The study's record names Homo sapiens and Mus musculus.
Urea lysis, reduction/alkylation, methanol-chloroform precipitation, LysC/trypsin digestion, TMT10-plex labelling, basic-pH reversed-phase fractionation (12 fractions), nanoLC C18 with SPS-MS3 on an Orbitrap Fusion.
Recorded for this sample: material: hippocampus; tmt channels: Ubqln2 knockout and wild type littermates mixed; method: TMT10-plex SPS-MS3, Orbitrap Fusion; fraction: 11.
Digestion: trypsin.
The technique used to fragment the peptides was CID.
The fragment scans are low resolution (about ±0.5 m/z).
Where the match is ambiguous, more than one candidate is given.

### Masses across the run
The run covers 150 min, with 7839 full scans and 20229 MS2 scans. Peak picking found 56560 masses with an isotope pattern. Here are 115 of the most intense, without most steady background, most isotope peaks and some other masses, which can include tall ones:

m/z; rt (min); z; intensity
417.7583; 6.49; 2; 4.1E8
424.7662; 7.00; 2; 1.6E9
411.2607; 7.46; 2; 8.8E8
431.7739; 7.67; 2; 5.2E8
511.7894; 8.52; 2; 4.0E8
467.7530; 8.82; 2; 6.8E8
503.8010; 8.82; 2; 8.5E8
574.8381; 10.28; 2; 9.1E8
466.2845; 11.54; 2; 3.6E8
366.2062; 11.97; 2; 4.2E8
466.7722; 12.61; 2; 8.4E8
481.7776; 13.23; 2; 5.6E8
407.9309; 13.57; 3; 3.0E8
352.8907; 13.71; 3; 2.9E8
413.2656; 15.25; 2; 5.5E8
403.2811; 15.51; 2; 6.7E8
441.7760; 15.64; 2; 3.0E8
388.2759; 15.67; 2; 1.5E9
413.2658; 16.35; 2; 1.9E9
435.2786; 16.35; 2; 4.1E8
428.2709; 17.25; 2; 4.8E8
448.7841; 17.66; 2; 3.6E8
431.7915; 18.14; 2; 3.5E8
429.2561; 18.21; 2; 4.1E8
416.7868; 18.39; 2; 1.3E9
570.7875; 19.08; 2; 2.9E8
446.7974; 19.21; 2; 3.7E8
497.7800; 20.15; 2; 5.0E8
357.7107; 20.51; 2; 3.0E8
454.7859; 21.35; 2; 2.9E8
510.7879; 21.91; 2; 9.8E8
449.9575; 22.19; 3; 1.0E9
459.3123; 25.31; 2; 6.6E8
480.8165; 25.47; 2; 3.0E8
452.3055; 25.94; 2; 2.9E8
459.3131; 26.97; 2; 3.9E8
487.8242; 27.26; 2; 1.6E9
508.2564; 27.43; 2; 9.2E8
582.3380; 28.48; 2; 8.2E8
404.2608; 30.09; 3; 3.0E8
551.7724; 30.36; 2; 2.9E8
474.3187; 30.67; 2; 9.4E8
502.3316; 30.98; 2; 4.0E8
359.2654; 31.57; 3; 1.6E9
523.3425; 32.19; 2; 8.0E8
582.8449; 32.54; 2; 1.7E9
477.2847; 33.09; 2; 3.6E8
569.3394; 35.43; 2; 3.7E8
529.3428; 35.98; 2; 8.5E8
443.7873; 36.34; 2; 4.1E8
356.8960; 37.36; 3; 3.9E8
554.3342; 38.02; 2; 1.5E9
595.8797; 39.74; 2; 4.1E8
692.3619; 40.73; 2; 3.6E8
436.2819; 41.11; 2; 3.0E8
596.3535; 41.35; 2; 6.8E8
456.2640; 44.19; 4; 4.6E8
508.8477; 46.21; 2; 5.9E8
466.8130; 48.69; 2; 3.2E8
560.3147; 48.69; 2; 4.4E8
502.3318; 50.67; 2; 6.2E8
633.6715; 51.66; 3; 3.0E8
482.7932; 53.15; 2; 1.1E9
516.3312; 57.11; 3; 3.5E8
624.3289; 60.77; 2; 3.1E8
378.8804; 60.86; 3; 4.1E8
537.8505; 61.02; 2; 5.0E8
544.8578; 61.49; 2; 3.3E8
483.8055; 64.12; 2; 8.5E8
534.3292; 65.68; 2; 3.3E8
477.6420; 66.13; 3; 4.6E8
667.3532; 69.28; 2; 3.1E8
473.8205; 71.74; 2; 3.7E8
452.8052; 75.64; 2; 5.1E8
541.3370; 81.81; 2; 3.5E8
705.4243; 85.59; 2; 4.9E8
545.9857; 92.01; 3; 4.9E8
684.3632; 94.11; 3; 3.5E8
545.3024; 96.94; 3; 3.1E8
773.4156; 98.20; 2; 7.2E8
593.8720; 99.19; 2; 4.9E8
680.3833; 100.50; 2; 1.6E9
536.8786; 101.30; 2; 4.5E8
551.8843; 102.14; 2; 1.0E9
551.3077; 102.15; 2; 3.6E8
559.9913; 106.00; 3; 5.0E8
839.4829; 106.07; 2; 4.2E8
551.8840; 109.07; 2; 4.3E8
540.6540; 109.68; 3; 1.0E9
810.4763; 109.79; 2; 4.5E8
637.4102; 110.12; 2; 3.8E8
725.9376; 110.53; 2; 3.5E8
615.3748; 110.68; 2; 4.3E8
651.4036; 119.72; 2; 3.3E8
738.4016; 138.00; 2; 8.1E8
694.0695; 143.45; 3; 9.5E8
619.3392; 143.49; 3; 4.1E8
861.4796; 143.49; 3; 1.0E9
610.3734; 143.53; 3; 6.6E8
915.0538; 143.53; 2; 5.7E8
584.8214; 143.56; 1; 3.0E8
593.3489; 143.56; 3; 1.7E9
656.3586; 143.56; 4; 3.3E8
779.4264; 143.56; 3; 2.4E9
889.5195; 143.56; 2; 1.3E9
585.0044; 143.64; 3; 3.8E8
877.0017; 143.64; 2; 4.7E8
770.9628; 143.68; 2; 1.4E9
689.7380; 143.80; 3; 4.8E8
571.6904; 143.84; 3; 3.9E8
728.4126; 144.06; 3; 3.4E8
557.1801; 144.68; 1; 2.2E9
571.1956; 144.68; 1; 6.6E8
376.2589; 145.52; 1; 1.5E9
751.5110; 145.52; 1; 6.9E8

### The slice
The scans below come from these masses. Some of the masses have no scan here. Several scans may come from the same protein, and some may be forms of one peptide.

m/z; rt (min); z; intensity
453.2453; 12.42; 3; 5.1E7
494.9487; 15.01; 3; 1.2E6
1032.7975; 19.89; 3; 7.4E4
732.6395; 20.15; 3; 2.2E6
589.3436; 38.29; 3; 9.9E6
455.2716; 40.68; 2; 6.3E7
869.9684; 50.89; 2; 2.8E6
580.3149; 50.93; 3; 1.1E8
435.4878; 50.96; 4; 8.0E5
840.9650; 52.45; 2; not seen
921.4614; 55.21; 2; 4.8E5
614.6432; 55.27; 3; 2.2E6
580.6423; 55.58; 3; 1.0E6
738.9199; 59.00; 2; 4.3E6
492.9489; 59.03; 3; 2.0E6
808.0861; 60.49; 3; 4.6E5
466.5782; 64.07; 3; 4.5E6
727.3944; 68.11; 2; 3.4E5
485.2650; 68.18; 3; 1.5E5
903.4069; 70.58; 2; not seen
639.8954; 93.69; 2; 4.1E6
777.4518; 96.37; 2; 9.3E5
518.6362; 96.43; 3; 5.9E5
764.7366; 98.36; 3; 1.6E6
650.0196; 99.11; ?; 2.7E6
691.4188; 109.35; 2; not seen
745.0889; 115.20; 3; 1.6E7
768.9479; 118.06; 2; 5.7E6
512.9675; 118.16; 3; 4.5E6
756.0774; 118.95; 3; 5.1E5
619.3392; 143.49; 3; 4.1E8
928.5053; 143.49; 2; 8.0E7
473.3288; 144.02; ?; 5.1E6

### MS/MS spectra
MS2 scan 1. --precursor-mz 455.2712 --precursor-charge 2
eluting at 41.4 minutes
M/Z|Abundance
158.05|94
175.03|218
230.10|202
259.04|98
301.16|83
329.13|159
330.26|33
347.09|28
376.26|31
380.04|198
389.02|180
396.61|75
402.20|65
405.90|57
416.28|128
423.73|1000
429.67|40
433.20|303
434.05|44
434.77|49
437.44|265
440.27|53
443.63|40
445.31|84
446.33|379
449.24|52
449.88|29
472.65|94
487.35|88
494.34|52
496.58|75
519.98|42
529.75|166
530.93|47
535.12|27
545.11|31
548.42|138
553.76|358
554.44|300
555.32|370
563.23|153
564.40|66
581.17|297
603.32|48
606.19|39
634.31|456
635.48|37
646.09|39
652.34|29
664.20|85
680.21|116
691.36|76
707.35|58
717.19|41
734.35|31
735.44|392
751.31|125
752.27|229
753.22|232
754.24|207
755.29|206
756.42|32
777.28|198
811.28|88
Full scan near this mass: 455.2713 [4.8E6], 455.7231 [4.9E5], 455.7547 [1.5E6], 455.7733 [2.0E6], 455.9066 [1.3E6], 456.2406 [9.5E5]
Interpretation: no confident match

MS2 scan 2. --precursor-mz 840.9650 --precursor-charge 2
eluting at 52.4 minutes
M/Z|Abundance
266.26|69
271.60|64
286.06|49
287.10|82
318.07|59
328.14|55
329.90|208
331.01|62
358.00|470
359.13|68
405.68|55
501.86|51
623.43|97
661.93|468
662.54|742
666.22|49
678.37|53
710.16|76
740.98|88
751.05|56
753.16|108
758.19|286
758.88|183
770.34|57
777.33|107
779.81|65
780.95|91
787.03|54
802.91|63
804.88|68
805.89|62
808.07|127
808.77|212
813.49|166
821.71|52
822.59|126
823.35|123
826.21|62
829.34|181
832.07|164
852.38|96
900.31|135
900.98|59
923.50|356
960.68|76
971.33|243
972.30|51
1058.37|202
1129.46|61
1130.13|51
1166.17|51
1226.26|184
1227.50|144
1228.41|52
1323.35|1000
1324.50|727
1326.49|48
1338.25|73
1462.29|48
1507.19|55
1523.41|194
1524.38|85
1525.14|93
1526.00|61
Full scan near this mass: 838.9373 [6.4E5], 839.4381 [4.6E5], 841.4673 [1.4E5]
Interpretation: [TMT6plex]-GAPPASAAAPASGASLR
Chance of being right: 99%
Source protein: Testis development-related protein (Tdrp, Q8C5P7)
Peaks accounted for: [(287.10, "b1"), (329.90, "a2"), (358.00, "b2"), (359.13, "b2 13C"), (623.43, "b5"), (662.54, "y15++"), (710.16, "b6"), (753.16, "a7"), (758.19, "y8"), (829.34, "y9"), (832.07, "prec-H2O++"), (852.38, "b8"), (900.31, "y10"), (923.50, "b9"), (971.33, "y11"), (972.30, "y11 13C"), (1058.37, "y12"), (1129.46, "y13"), (1226.26, "y14"), (1323.35, "y15"), (1324.50, "y15 13C")]

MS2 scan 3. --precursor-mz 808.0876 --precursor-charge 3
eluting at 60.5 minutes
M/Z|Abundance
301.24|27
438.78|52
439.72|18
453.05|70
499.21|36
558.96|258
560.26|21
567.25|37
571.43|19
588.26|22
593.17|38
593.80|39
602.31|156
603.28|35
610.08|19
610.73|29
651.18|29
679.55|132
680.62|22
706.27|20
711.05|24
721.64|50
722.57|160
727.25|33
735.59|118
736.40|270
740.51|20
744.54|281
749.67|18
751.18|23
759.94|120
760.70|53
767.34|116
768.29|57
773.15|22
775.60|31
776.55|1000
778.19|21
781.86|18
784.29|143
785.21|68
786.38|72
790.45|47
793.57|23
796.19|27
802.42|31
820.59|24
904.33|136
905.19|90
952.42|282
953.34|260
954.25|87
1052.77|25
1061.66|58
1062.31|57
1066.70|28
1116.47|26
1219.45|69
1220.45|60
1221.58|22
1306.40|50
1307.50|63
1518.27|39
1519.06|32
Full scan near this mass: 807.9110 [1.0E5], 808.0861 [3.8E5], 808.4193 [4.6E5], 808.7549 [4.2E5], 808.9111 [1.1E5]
Interpretation: [TMT6plex]-APTPGGGHPDSPGLPAPAGQQQR
Chance of being right: 99%
Source protein: Amyloid-beta A4 precursor protein-binding family A member 1 (Apba1, B2RUJ5)
Peaks accounted for: [(301.24, "b1"), (499.21, "b3"), (558.96, "b10++"), (593.17, "b11-H2O++"), (602.31, "b11++"), (679.55, "b13++"), (735.59, "b14++"), (759.94, "y15++"), (767.34, "b7"), (768.29, "b7 13C"), (784.29, "y7"), (785.21, "y7 13C"), (904.33, "b8"), (905.19, "b8 13C"), (952.42, "y9"), (1116.47, "b10"), (1219.45, "y12"), (1220.45, "y12 13C")]

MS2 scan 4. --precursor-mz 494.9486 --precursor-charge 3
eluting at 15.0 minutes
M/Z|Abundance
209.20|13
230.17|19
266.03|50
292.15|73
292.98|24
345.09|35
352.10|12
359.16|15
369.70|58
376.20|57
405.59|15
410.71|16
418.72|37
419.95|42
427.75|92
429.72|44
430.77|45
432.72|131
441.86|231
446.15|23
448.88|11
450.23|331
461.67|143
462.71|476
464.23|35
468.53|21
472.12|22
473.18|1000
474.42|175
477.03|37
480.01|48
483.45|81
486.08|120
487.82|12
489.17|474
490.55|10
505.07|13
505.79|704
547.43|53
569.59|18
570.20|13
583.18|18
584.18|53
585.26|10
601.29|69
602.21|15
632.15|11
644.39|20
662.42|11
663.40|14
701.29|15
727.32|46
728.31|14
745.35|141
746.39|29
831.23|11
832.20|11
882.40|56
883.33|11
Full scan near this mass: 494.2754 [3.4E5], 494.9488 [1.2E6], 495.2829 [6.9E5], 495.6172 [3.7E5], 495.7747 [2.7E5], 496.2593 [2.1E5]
Interpretation: [TMT6plex]-DTTPTHQPK[TMT6plex]
Chance of being right: 99%
Source protein: Conserved oligomeric Golgi complex subunit 1 (Cog1, Q9Z160)
Peaks accounted for: [(345.09, "b1"), (369.70, "y4++"), (376.20, "y1"), (432.72, "b6-H2O++"), (441.86, "b6++"), (446.15, "b2"), (473.18, "y2"), (489.17, "prec-H2O+++"), (505.79, "b7++"), (601.29, "y3"), (602.21, "y3 13C"), (644.39, "b4"), (727.32, "b5-H2O"), (728.31, "b5-H2O 13C"), (745.35, "b5"), (746.39, "b5 13C"), (882.40, "b6"), (883.33, "b6 13C")]

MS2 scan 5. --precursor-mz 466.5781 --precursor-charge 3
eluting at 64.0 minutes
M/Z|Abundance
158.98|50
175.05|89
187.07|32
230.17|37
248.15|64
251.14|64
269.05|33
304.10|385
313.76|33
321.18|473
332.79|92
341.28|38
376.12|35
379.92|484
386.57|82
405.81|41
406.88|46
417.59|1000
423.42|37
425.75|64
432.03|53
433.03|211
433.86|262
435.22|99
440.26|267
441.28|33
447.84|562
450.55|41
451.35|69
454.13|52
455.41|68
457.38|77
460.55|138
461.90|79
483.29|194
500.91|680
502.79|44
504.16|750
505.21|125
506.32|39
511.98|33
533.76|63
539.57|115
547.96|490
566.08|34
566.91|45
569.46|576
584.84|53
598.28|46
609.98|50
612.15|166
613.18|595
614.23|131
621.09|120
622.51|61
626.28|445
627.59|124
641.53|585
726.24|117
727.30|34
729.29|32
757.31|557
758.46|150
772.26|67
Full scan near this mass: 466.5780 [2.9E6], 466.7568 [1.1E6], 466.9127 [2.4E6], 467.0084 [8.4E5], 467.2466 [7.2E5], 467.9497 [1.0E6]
Interpretation: [TMT6plex]-PIWMHAEER
Chance of being right: 99%
Source protein: Kinesin light chain 2 (Klc2, O88448) (or a close relative)
Peaks accounted for: [(158.98, "W immonium"), (175.05, "y1"), (304.10, "y2"), (321.18, "y5++"), (386.57, "y6++"), (433.03, "y3"), (440.26, "b2"), (441.28, "b2 13C"), (447.84, "b5++"), (460.55, "prec-H2O+++"), (483.29, "b6++"), (504.16, "y4"), (505.21, "y4 13C"), (547.96, "b7++"), (598.28, "a3"), (612.15, "b8++"), (626.28, "b3"), (757.31, "b4"), (758.46, "b4 13C"), (772.26, "y6")]

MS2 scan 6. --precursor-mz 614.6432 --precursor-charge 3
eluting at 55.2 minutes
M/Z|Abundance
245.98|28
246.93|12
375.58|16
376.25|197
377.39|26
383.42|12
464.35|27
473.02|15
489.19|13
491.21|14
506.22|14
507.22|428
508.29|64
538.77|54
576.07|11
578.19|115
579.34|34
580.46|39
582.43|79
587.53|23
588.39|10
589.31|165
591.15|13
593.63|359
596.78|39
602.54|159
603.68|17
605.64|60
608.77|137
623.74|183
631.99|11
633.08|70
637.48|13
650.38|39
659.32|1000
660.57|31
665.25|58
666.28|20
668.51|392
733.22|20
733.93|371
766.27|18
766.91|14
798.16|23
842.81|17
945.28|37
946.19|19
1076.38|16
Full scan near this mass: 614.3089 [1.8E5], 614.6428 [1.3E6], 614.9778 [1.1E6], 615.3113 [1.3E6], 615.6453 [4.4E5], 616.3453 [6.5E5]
Interpretation: [TMT6plex]-QAADNSEMTSAMK[TMT6plex]
Chance of being right: 99%
Source protein: Transcriptional regulator ATRX (Atrx, Q61687)
Peaks accounted for: [(376.25, "y1"), (377.39, "y1 13C"), (464.35, "b7-H2O++"), (507.22, "y2"), (508.29, "y2 13C"), (538.77, "b8++"), (578.19, "y3"), (579.34, "y3 13C"), (589.31, "b9++"), (608.77, "prec-H2O+++"), (623.74, "b10-H2O++"), (659.32, "b11-H2O++"), (665.25, "y4"), (666.28, "y4 13C"), (668.51, "b11++"), (733.93, "b12++"), (945.28, "b7"), (946.19, "b7 13C"), (1076.38, "b8")]

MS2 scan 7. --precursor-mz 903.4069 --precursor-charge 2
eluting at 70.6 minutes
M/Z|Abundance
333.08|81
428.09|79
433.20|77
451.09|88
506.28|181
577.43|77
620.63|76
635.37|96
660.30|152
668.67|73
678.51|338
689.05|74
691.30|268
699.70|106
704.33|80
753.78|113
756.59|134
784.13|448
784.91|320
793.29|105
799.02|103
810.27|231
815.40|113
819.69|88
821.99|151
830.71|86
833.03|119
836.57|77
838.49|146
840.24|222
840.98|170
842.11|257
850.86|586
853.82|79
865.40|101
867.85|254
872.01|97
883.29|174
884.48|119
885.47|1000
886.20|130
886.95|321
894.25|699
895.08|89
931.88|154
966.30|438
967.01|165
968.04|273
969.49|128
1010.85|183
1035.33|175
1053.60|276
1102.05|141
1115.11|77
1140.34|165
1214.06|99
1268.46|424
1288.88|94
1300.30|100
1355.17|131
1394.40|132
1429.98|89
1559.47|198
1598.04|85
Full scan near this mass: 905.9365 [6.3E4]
Interpretation: [TMT6plex]-FEAGGFQSSQSTEN[Deamidated]S
Chance of being right: 98%
Source protein: Cytochrome c oxidase assembly factor 6 homolog (Coa6, Q8BGD8)
Peaks accounted for: [(333.08, "y3-NH3"), (433.20, "y4-H2O"), (451.09, "y4"), (506.28, "b2"), (577.43, "b3"), (691.30, "b5"), (810.27, "a6"), (838.49, "b6"), (840.24, "y8"), (894.25, "prec-H2O++"), (966.30, "b7"), (968.04, "y9"), (1035.33, "b8-H2O"), (1053.60, "b8"), (1115.11, "y10"), (1140.34, "b9"), (1268.46, "b10"), (1300.30, "y13")]

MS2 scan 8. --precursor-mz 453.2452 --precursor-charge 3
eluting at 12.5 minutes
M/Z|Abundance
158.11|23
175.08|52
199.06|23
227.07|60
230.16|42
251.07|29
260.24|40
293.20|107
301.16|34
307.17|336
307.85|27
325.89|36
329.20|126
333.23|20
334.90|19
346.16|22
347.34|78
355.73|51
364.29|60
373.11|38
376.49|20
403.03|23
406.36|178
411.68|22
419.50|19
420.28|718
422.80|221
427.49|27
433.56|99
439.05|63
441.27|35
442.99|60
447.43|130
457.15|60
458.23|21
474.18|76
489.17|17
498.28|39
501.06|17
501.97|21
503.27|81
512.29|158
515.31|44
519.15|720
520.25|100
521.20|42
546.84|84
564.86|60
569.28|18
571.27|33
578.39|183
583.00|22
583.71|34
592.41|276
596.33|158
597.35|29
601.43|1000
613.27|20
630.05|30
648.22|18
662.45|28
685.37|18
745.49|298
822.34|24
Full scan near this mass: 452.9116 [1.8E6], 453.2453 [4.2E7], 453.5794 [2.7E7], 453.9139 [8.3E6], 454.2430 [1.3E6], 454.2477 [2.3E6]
Interpretation: [TMT6plex]-VQRPEPSC[Carbamidomethyl]R
Chance of being right: 99%
Source protein: Microtubule-associated protein 6 (Map6, Q7TSJ2)
Peaks accounted for: [(175.08, "y1"), (260.24, "y4++"), (307.17, "b3++"), (329.20, "b1"), (355.73, "b4++"), (373.11, "y6++"), (420.28, "b5++"), (447.43, "prec-H2O+++"), (457.15, "b2"), (458.23, "b2 13C"), (503.27, "b7-H2O++"), (512.29, "b7++"), (515.31, "y8++"), (519.15, "y4"), (520.25, "y4 13C"), (592.41, "b8++"), (596.33, "b3-NH3"), (597.35, "b3-NH3 13C"), (648.22, "y5"), (745.49, "y6")]

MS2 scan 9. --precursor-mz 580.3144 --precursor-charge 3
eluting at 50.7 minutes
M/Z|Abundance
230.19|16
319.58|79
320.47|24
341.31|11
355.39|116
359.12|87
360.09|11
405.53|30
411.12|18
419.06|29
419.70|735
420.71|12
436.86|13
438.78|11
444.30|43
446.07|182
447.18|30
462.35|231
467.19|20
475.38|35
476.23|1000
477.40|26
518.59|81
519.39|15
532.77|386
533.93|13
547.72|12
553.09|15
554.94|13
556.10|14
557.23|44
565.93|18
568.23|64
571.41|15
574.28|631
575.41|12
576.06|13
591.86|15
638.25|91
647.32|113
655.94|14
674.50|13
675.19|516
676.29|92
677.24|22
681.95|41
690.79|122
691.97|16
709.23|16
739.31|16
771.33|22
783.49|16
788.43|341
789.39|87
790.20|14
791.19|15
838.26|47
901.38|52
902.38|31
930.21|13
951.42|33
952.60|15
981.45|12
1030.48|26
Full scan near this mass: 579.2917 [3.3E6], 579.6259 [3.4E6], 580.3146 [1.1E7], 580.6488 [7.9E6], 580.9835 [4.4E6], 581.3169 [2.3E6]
Interpretation: [TMT6plex]-VDHGAEIITQSPSR
Chance of being right: 99%
Source protein: Microtubule-associated protein 2 (Map2, P20357)
Peaks accounted for: [(319.58, "b4++"), (355.39, "b5++"), (359.12, "y3"), (360.09, "y3 13C"), (419.70, "b6++"), (444.30, "b2"), (446.07, "y4"), (447.18, "y4 13C"), (467.19, "b7-H2O++"), (476.23, "b7++"), (532.77, "b8++"), (557.23, "y5-NH3"), (574.28, "y5"), (575.41, "y5 13C"), (638.25, "b4"), (647.32, "b10++"), (675.19, "y6"), (676.29, "y6 13C"), (681.95, "b11-H2O++"), (690.79, "b11++"), (771.33, "y7-NH3"), (788.43, "y7"), (789.39, "y7 13C"), (838.26, "b6"), (901.38, "y8"), (902.38, "y8 13C"), (951.42, "b7"), (952.60, "b7 13C"), (1030.48, "y9")]

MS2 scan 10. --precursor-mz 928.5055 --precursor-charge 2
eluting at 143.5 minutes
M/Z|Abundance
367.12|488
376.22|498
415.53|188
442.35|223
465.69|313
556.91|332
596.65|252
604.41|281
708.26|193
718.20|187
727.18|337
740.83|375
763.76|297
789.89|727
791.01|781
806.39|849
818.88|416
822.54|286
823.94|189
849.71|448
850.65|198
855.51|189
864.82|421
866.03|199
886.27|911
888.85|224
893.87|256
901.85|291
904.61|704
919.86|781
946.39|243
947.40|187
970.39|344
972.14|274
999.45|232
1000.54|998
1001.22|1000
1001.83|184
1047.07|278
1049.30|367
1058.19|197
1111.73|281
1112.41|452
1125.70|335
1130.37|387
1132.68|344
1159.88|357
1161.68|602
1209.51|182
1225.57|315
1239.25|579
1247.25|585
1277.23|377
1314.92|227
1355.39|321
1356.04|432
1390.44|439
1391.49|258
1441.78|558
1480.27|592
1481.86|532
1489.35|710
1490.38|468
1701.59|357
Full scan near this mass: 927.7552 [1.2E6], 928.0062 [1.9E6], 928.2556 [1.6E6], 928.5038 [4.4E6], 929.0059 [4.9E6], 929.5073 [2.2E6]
Interpretation: [TMT6plex]-HVLFEDTFFDK[TMT6plex]
Chance of being right: 99%
Source protein: Synaptic vesicle glycoprotein 2B (Sv2b, Q8BG39)
Peaks accounted for: [(367.12, "b1"), (376.22, "y1"), (708.26, "b4-H2O"), (740.83, "b10++"), (855.51, "b5"), (886.27, "y5"), (970.39, "b6"), (1001.22, "y6"), (1130.37, "y7"), (1277.23, "y8"), (1390.44, "y9"), (1391.49, "y9 13C"), (1489.35, "y10"), (1490.38, "y10 13C")]

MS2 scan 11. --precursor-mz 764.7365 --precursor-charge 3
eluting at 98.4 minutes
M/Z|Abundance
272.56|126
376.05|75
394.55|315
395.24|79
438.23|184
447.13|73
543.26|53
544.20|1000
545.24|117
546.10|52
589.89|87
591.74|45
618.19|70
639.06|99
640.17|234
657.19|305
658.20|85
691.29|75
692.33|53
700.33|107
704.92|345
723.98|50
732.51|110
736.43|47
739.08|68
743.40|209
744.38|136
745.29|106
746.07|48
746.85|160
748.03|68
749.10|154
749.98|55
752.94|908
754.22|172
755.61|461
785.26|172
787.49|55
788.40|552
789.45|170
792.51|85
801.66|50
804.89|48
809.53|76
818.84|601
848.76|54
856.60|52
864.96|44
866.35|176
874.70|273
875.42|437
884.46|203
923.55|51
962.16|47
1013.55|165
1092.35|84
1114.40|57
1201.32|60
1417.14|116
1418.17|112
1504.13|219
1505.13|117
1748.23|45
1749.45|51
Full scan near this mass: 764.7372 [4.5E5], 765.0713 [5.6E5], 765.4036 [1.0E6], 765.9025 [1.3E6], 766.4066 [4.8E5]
Interpretation: VTGGQTIQVETSSESPFPAK[TMT6plex]
Chance of being right: 99%
Source protein: Microtubule-associated protein 2 (Map2, P20357)
Peaks accounted for: [(272.56, "y3++ or b6++"), (376.05, "y1"), (394.55, "y5++"), (438.23, "y6++"), (447.13, "y2"), (544.20, "y3 or b6"), (589.89, "y9++"), (640.17, "y10++ or b7-NH3"), (657.19, "b7"), (658.20, "b7 13C"), (691.29, "y4"), (700.33, "b14-H2O++"), (704.92, "y11++"), (752.94, "b15++"), (754.22, "y12++"), (785.26, "b8"), (788.40, "y5"), (789.45, "y5 13C"), (792.51, "b16-H2O++"), (809.53, "y13-H2O++"), (818.84, "y13++"), (874.70, "b17++ or y14++"), (875.42, "y6"), (884.46, "b9"), (923.55, "b18++"), (1013.55, "b10"), (1114.40, "b11"), (1201.32, "b12")]

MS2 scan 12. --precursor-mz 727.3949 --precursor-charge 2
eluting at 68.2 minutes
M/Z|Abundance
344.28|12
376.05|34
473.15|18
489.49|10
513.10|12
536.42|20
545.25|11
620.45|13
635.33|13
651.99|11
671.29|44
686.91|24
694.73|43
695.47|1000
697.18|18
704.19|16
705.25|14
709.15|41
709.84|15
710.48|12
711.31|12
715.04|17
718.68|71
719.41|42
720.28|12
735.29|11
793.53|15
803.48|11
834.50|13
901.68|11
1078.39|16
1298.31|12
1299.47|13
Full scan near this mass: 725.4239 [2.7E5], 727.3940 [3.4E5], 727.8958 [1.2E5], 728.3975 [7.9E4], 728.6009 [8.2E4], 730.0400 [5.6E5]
Interpretation: [TMT6plex]-NEM[Oxidation]DVMIK[TMT6plex]
Chance of being right: 90%
Source protein: Inositol monophosphatase 1 (Impa1, O55023)
Peaks accounted for: [(376.05, "y1"), (719.41, "y4"), (720.28, "y4 13C")]

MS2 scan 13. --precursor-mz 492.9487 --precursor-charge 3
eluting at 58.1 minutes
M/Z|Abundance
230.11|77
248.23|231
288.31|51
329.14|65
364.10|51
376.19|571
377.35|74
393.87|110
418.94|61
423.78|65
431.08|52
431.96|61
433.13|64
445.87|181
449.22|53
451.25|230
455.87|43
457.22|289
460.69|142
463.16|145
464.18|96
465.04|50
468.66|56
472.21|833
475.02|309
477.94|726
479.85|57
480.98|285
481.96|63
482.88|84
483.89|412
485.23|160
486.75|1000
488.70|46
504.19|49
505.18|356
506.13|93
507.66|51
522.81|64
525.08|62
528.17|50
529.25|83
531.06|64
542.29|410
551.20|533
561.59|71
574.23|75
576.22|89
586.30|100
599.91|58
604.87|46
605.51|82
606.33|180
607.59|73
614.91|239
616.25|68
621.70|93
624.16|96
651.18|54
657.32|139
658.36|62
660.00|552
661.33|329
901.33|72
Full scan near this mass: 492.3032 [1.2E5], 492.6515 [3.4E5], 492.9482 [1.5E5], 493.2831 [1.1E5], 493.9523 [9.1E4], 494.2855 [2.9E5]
Interpretation: [TMT6plex]-SVLQEDAEK[TMT6plex]
Chance of being right: 99%
Source protein: Rab GTPase-binding effector protein 1 (Rabep1, O35551)
Peaks accounted for: [(329.14, "b4++"), (376.19, "y1"), (377.35, "y1 13C"), (393.87, "b5++"), (451.25, "b6++"), (475.02, "y6++"), (477.94, "b7-H2O++"), (486.75, "b7++"), (505.18, "y2"), (506.13, "y2 13C"), (529.25, "b3"), (542.29, "b8-H2O++"), (551.20, "b8++"), (576.22, "y3"), (657.32, "b4"), (658.36, "b4 13C"), (901.33, "b6")]

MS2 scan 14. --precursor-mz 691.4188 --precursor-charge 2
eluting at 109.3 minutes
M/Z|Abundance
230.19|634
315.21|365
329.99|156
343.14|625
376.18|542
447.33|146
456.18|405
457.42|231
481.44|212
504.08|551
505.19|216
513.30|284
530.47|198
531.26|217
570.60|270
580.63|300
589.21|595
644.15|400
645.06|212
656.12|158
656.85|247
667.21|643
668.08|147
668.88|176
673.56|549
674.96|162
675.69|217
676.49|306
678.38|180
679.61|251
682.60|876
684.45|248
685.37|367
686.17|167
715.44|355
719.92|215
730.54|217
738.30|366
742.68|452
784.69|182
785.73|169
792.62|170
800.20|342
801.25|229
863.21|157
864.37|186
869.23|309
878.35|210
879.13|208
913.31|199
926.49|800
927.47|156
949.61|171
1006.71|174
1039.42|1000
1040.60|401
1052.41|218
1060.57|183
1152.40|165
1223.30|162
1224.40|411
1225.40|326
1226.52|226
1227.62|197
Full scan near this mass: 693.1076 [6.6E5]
Interpretation: [TMT6plex]-IIGMAYGAK[TMT6plex]
Chance of being right: 99%
Source protein: ATP synthase F(0) complex subunit e, mitochondrial (Atp5me, Q06185)
Peaks accounted for: [(315.21, "a1"), (343.14, "b1"), (376.18, "y1"), (447.33, "y2"), (456.18, "b2"), (504.08, "y3"), (505.19, "y3 13C"), (513.30, "b3"), (644.15, "b4"), (645.06, "b4 13C"), (667.21, "y4"), (668.08, "y4 13C"), (682.60, "prec-H2O++"), (715.44, "b5"), (738.30, "y5"), (869.23, "y6"), (878.35, "b6"), (926.49, "y7"), (927.47, "y7 13C"), (1039.42, "y8"), (1040.60, "y8 13C")]

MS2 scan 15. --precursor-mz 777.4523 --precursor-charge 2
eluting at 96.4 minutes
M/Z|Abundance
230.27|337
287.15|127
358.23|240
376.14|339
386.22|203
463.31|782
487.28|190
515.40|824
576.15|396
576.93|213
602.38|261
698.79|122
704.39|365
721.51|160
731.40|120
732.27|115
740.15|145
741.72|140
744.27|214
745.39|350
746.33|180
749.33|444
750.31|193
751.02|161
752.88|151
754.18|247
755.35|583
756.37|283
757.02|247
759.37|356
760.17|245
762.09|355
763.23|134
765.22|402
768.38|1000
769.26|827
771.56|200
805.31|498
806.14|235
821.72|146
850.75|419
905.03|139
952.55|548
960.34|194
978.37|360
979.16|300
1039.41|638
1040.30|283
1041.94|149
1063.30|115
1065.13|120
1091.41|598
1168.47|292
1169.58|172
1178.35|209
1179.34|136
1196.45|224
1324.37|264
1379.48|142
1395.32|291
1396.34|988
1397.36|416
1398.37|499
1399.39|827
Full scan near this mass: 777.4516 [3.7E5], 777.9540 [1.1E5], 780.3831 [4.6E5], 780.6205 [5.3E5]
Interpretation: [TMT6plex]-GVESFTQISK[TMT6plex]
Chance of being right: 99%
Source protein: Metabotropic glutamate receptor 7 (Grm7, Q68ED2)
Peaks accounted for: [(287.15, "b1"), (358.23, "a2 or y1-H2O"), (376.14, "y1"), (386.22, "b2"), (463.31, "y2"), (487.28, "a3"), (515.40, "b3"), (576.15, "y3"), (602.38, "b4"), (704.39, "y4"), (731.40, "b5-H2O"), (749.33, "b5"), (750.31, "b5 13C"), (768.38, "prec-H2O++"), (805.31, "y5"), (806.14, "y5 13C"), (952.55, "y6"), (960.34, "b7-H2O"), (978.37, "b7"), (1039.41, "y7"), (1040.30, "y7 13C"), (1091.41, "b8"), (1168.47, "y8"), (1169.58, "y8 13C"), (1178.35, "b9"), (1179.34, "b9 13C")]

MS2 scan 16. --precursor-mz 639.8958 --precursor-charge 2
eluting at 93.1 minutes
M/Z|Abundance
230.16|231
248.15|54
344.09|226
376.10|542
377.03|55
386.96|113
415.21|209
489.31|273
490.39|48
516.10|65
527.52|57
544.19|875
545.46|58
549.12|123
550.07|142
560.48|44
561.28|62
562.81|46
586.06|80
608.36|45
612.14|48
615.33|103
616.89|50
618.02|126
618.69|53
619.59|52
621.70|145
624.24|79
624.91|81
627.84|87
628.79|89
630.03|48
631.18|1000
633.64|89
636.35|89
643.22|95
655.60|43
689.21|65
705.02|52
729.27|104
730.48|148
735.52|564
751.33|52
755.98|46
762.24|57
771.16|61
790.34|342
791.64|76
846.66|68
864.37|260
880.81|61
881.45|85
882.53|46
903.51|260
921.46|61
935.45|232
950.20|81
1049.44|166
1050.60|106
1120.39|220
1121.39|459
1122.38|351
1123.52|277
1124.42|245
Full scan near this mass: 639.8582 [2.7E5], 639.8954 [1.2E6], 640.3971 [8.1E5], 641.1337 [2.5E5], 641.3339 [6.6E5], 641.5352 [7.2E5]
Interpretation: [TMT6plex]-NAEVFLK[TMT6plex]
Chance of being right: 99%
Source protein: Kalirin (Kalrn, A2CG49)
Peaks accounted for: [(344.09, "b1"), (376.10, "y1"), (377.03, "y1 13C"), (415.21, "b2"), (489.31, "y2"), (490.39, "y2 13C"), (544.19, "b3"), (631.18, "prec-H2O++"), (636.35, "y3"), (643.22, "b4"), (735.52, "y4"), (790.34, "b5"), (864.37, "y5"), (903.51, "b6"), (935.45, "y6")]

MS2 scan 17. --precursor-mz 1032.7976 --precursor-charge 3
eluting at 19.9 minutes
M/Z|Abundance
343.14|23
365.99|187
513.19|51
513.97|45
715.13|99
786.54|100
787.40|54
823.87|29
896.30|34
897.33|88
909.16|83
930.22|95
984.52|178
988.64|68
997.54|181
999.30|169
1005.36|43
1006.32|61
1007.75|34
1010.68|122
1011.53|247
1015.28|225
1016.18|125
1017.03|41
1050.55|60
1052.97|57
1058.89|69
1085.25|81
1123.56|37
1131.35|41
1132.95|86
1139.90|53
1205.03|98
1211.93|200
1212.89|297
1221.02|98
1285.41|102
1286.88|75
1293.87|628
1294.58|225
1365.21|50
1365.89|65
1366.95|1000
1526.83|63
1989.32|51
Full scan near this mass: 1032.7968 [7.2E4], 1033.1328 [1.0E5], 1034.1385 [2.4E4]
Interpretation: none found

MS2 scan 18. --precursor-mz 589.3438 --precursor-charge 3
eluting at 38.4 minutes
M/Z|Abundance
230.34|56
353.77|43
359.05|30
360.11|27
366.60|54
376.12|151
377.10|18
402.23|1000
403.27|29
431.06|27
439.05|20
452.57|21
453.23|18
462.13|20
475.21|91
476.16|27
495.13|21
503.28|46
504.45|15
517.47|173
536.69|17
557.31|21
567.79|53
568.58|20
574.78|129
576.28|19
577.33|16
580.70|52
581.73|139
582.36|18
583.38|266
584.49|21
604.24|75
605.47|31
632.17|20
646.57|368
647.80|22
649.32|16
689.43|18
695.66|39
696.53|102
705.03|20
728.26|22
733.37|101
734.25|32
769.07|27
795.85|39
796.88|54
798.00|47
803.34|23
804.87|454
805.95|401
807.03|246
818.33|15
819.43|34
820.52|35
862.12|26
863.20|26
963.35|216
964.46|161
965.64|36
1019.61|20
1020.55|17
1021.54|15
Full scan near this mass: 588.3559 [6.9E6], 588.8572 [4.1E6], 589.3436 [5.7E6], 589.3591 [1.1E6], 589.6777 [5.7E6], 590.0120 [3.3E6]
Interpretation: [TMT6plex]-K[TMT6plex]TDTEEEVK[TMT6plex]
Chance of being right: 99%
Source protein: Rab GTPase-binding effector protein 1 (Rabep1, O35551)
Peaks accounted for: [(376.12, "y1"), (377.10, "y1 13C"), (402.23, "b3++"), (452.57, "b4++"), (475.21, "y2"), (476.16, "y2 13C"), (517.47, "b5++"), (581.73, "b6++"), (583.38, "prec-H2O+++"), (604.24, "y3"), (646.57, "b7++"), (695.66, "b8++"), (733.37, "y4"), (734.25, "y4 13C"), (803.34, "b3"), (963.35, "y6"), (964.46, "y6 13C")]

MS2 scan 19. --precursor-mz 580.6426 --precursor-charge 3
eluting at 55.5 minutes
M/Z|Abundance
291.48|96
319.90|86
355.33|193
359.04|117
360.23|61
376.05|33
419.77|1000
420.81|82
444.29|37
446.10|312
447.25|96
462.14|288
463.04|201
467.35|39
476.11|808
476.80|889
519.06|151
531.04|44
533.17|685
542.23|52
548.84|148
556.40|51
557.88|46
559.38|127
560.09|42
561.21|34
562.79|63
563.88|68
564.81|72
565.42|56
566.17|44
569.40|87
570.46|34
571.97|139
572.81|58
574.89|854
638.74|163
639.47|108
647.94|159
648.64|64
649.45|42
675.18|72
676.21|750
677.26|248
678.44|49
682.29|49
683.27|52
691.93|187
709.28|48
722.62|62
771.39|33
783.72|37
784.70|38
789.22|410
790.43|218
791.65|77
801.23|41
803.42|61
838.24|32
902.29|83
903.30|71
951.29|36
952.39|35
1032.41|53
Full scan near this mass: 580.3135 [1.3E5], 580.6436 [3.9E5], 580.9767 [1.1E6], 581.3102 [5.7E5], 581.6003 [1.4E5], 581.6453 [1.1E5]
Against scan 9, this peptide measures about 0.98 Da heavier. Recurring here: scan 9's b5++, b6, b6++, b7, b7++, b8++, y3 and y4.
Interpretation: [TMT6plex]-VDHGAEIITQ[Deamidated]SPSR
Chance of being right: 95%
Source protein: Microtubule-associated protein 2 (Map2, P20357)
Peaks accounted for: [(355.33, "b5++"), (359.04, "y3"), (419.77, "b6++"), (446.10, "y4"), (447.25, "y4 13C"), (476.11, "b7++"), (533.17, "b8++"), (574.89, "prec-H2O+++"), (638.74, "b10-H2O++"), (647.94, "b10++"), (648.64, "y12++"), (676.21, "y6"), (677.26, "y6 13C"), (709.28, "b5"), (789.22, "y7"), (838.24, "b6"), (902.29, "y8"), (951.29, "b7")]

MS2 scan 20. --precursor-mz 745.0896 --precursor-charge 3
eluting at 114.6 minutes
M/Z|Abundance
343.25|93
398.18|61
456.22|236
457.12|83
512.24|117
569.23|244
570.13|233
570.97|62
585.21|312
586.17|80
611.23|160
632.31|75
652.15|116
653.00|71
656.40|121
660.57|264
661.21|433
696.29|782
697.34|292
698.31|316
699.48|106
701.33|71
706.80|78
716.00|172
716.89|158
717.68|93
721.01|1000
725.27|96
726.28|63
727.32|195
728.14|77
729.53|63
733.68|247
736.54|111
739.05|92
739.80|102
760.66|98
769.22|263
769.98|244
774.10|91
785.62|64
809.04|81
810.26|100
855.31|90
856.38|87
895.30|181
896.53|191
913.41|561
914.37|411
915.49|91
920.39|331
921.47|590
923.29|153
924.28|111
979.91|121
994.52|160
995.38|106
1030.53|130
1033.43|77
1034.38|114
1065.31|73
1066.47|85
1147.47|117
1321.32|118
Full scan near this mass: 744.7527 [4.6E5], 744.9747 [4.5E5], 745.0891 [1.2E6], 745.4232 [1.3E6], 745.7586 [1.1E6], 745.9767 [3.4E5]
Interpretation: [TMT6plex]-ELLLSQPGTAANIPSHVTR
Chance of being right: 99%
Source protein: Synaptosomal-associated protein 47 (Snap47, Q8R570)
Peaks accounted for: [(512.24, "y4"), (585.21, "b3"), (586.17, "b3 13C"), (611.23, "b10-H2O++"), (661.21, "y13++"), (696.29, "y6"), (697.34, "y6 13C"), (698.31, "b4"), (699.48, "b4 13C"), (725.27, "y14++"), (739.05, "prec-H2O+++"), (769.22, "b13++"), (809.04, "b14-H2O++"), (913.41, "b6"), (914.37, "b6 13C"), (921.47, "b16-NH3++ or b16-H2O++"), (923.29, "y8"), (924.28, "y8 13C"), (979.91, "b17++"), (994.52, "y9"), (995.38, "y9 13C"), (1030.53, "b18++"), (1065.31, "y10")]

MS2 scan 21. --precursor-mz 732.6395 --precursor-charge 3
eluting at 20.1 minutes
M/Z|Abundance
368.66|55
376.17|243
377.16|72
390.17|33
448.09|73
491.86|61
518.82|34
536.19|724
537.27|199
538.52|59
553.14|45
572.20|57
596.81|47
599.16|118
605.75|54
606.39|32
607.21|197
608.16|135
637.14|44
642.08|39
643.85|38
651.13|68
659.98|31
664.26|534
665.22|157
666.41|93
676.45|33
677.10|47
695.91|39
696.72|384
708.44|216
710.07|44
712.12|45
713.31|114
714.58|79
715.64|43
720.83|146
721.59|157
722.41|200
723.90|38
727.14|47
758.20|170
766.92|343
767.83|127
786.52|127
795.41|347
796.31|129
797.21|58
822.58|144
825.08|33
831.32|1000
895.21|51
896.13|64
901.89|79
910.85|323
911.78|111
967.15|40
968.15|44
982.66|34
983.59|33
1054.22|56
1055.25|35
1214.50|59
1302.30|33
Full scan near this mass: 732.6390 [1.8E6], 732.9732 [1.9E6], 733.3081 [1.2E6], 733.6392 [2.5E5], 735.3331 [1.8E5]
Interpretation: [TMT6plex]-C[Carbamidomethyl]SC[Carbamidomethyl]ASDGSC[Carbamidomethyl]SC[Carbamidomethyl]AGAC[Carbamidomethyl]K[TMT6plex]
Chance of being right: 99%
Source protein: Metallothionein-2 (Mt2, P02798)
Peaks accounted for: [(376.17, "y1"), (377.16, "y1 13C"), (390.17, "b1"), (448.09, "y6++"), (536.19, "y2"), (537.27, "y2 13C"), (599.16, "b9-H2O++ or b9-NH3++"), (607.21, "y3"), (637.14, "b3"), (643.85, "y10++"), (651.13, "b10++"), (664.26, "y4"), (665.22, "y4 13C"), (722.41, "b11-H2O++"), (758.20, "b12-H2O++ or b12-NH3++"), (766.92, "b12++"), (795.41, "b13++"), (910.85, "b15++"), (967.15, "b7"), (1054.22, "b8"), (1055.25, "b8 13C"), (1214.50, "b9")]

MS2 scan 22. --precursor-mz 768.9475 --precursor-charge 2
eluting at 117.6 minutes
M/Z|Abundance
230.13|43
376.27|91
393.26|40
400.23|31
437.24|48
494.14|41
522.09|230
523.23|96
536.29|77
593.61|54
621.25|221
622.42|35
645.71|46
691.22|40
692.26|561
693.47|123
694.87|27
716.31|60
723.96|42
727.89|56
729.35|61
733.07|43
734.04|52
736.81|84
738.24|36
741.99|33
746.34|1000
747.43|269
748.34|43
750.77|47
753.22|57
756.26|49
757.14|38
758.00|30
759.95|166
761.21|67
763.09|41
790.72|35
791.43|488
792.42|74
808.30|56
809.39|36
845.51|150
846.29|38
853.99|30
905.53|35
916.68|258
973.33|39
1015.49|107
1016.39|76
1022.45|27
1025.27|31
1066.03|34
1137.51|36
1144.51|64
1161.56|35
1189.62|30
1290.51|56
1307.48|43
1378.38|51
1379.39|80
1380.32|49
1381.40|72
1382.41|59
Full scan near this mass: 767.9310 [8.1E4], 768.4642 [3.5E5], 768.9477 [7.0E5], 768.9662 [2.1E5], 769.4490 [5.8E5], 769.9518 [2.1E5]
Interpretation: [TMT6plex]-YEVAVPLC[Carbamidomethyl]K[TMT6plex]
Chance of being right: 99%
Source protein: Kinesin light chain 2 (Klc2, O88448) (or a close relative)
Peaks accounted for: [(376.27, "y1"), (393.26, "b1"), (494.14, "a2"), (522.09, "b2"), (523.23, "b2 13C"), (536.29, "y2"), (621.25, "b3"), (622.42, "b3 13C"), (692.26, "b4"), (729.35, "y4-NH3"), (746.34, "y4"), (747.43, "y4 13C"), (759.95, "prec-H2O++"), (791.43, "b5"), (792.42, "b5 13C"), (845.51, "y5"), (916.68, "y6"), (1015.49, "y7"), (1016.39, "y7 13C"), (1161.56, "b8")]

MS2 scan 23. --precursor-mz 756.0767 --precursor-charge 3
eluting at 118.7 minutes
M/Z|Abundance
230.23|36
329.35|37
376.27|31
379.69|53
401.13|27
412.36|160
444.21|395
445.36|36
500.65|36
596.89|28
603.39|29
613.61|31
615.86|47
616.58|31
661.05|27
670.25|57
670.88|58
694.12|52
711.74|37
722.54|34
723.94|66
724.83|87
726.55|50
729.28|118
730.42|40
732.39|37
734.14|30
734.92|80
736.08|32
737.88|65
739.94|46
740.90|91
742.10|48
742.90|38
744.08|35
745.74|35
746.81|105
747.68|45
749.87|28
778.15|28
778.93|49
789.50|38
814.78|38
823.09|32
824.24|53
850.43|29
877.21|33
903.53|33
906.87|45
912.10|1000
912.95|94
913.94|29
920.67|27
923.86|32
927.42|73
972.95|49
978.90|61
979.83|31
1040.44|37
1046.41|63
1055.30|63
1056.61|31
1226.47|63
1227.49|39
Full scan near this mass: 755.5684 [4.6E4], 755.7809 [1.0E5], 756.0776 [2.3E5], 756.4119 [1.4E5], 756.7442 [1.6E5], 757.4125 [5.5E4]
Interpretation: [TMT6plex]-VDPPC[Carbamidomethyl]ELPELEK[TMT6plex]PER
Chance of being right: 99%
Source protein: Chromosome alignment-maintaining phosphoprotein 1 (Champ1, Q8K327)
Peaks accounted for: [(329.35, "b1"), (401.13, "y3"), (444.21, "b2"), (445.36, "b2 13C"), (734.92, "y10++"), (912.10, "y13++"), (927.42, "b6"), (1040.44, "b7")]

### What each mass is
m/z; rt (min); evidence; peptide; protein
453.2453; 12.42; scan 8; [TMT6plex]-VQRPEPSC[Carbamidomethyl]R; Map6
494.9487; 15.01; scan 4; [TMT6plex]-DTTPTHQPK[TMT6plex]; Cog1
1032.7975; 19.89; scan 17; unknown; -
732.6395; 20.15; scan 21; [TMT6plex]-C[Carbamidomethyl]SC[Carbamidomethyl]ASDGSC[Carbamidomethyl]SC[Carbamidomethyl]AGAC[Carbamidomethyl]K[TMT6plex]; Mt2
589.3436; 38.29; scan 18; [TMT6plex]-K[TMT6plex]TDTEEEVK[TMT6plex]; Rabep1
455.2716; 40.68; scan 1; unknown; -
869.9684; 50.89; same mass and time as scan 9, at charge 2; [TMT6plex]-VDHGAEIITQSPSR; Map2
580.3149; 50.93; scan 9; [TMT6plex]-VDHGAEIITQSPSR; Map2
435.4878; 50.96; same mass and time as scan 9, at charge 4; [TMT6plex]-VDHGAEIITQSPSR; Map2
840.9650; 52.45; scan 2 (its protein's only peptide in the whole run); [TMT6plex]-GAPPASAAAPASGASLR; Tdrp (rests on one peptide)
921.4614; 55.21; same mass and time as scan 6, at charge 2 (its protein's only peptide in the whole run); [TMT6plex]-QAADNSEMTSAMK[TMT6plex]; Atrx (rests on one peptide)
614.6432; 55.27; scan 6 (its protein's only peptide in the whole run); [TMT6plex]-QAADNSEMTSAMK[TMT6plex]; Atrx (rests on one peptide)
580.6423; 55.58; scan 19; [TMT6plex]-VDHGAEIITQ[Deamidated]SPSR; Map2
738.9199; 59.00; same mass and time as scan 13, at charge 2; [TMT6plex]-SVLQEDAEK[TMT6plex]; Rabep1
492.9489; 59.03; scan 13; [TMT6plex]-SVLQEDAEK[TMT6plex]; Rabep1
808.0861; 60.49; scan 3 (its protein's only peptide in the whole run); [TMT6plex]-APTPGGGHPDSPGLPAPAGQQQR; Apba1 (rests on one peptide)
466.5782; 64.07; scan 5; [TMT6plex]-PIWMHAEER; Klc2 (or a close relative)
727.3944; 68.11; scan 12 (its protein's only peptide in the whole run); [TMT6plex]-NEM[Oxidation]DVMIK[TMT6plex]; Impa1 (rests on one peptide)
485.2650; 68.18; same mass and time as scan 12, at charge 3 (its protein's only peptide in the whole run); [TMT6plex]-NEM[Oxidation]DVMIK[TMT6plex]; Impa1 (rests on one peptide)
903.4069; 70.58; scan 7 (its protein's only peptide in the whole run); [TMT6plex]-FEAGGFQSSQSTEN[Deamidated]S; Coa6 (rests on one peptide)
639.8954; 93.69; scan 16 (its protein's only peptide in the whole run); [TMT6plex]-NAEVFLK[TMT6plex]; Kalrn (rests on one peptide)
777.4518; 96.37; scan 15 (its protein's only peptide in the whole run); [TMT6plex]-GVESFTQISK[TMT6plex]; Grm7 (rests on one peptide)
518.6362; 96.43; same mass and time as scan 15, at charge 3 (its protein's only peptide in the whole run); [TMT6plex]-GVESFTQISK[TMT6plex]; Grm7 (rests on one peptide)
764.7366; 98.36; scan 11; VTGGQTIQVETSSESPFPAK[TMT6plex]; Map2
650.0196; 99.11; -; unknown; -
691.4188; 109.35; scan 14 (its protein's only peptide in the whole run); [TMT6plex]-IIGMAYGAK[TMT6plex]; Atp5me (rests on one peptide)
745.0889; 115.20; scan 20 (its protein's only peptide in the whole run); [TMT6plex]-ELLLSQPGTAANIPSHVTR; Snap47 (rests on one peptide)
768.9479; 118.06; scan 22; [TMT6plex]-YEVAVPLC[Carbamidomethyl]K[TMT6plex]; Klc2 (or a close relative)
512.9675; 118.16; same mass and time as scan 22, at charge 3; [TMT6plex]-YEVAVPLC[Carbamidomethyl]K[TMT6plex]; Klc2 (or a close relative)
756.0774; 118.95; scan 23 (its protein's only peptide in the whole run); [TMT6plex]-VDPPC[Carbamidomethyl]ELPELEK[TMT6plex]PER; Champ1 (rests on one peptide)
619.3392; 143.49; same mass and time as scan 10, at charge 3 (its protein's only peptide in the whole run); [TMT6plex]-HVLFEDTFFDK[TMT6plex]; Sv2b (rests on one peptide)
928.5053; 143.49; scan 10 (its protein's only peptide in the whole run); [TMT6plex]-HVLFEDTFFDK[TMT6plex]; Sv2b (rests on one peptide)
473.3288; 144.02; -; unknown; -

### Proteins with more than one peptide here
- Scans 5 and 22: 2 peptides of Kinesin light chain 2 (Klc2, O88448). These scans cover residues 213-221 and 409-417 of its 599 residues. Each could also come from a close relative.
- Scans 9, 11 and 19: 2 peptides of Microtubule-associated protein 2 (Map2, P20357). These scans cover residues 776-795 and 1773-1786 of its 1828 residues.
- Scans 13 and 18: 2 peptides of Rab GTPase-binding effector protein 1 (Rabep1, O35551). These scans cover residues 246-254 and 337-345 of its 862 residues.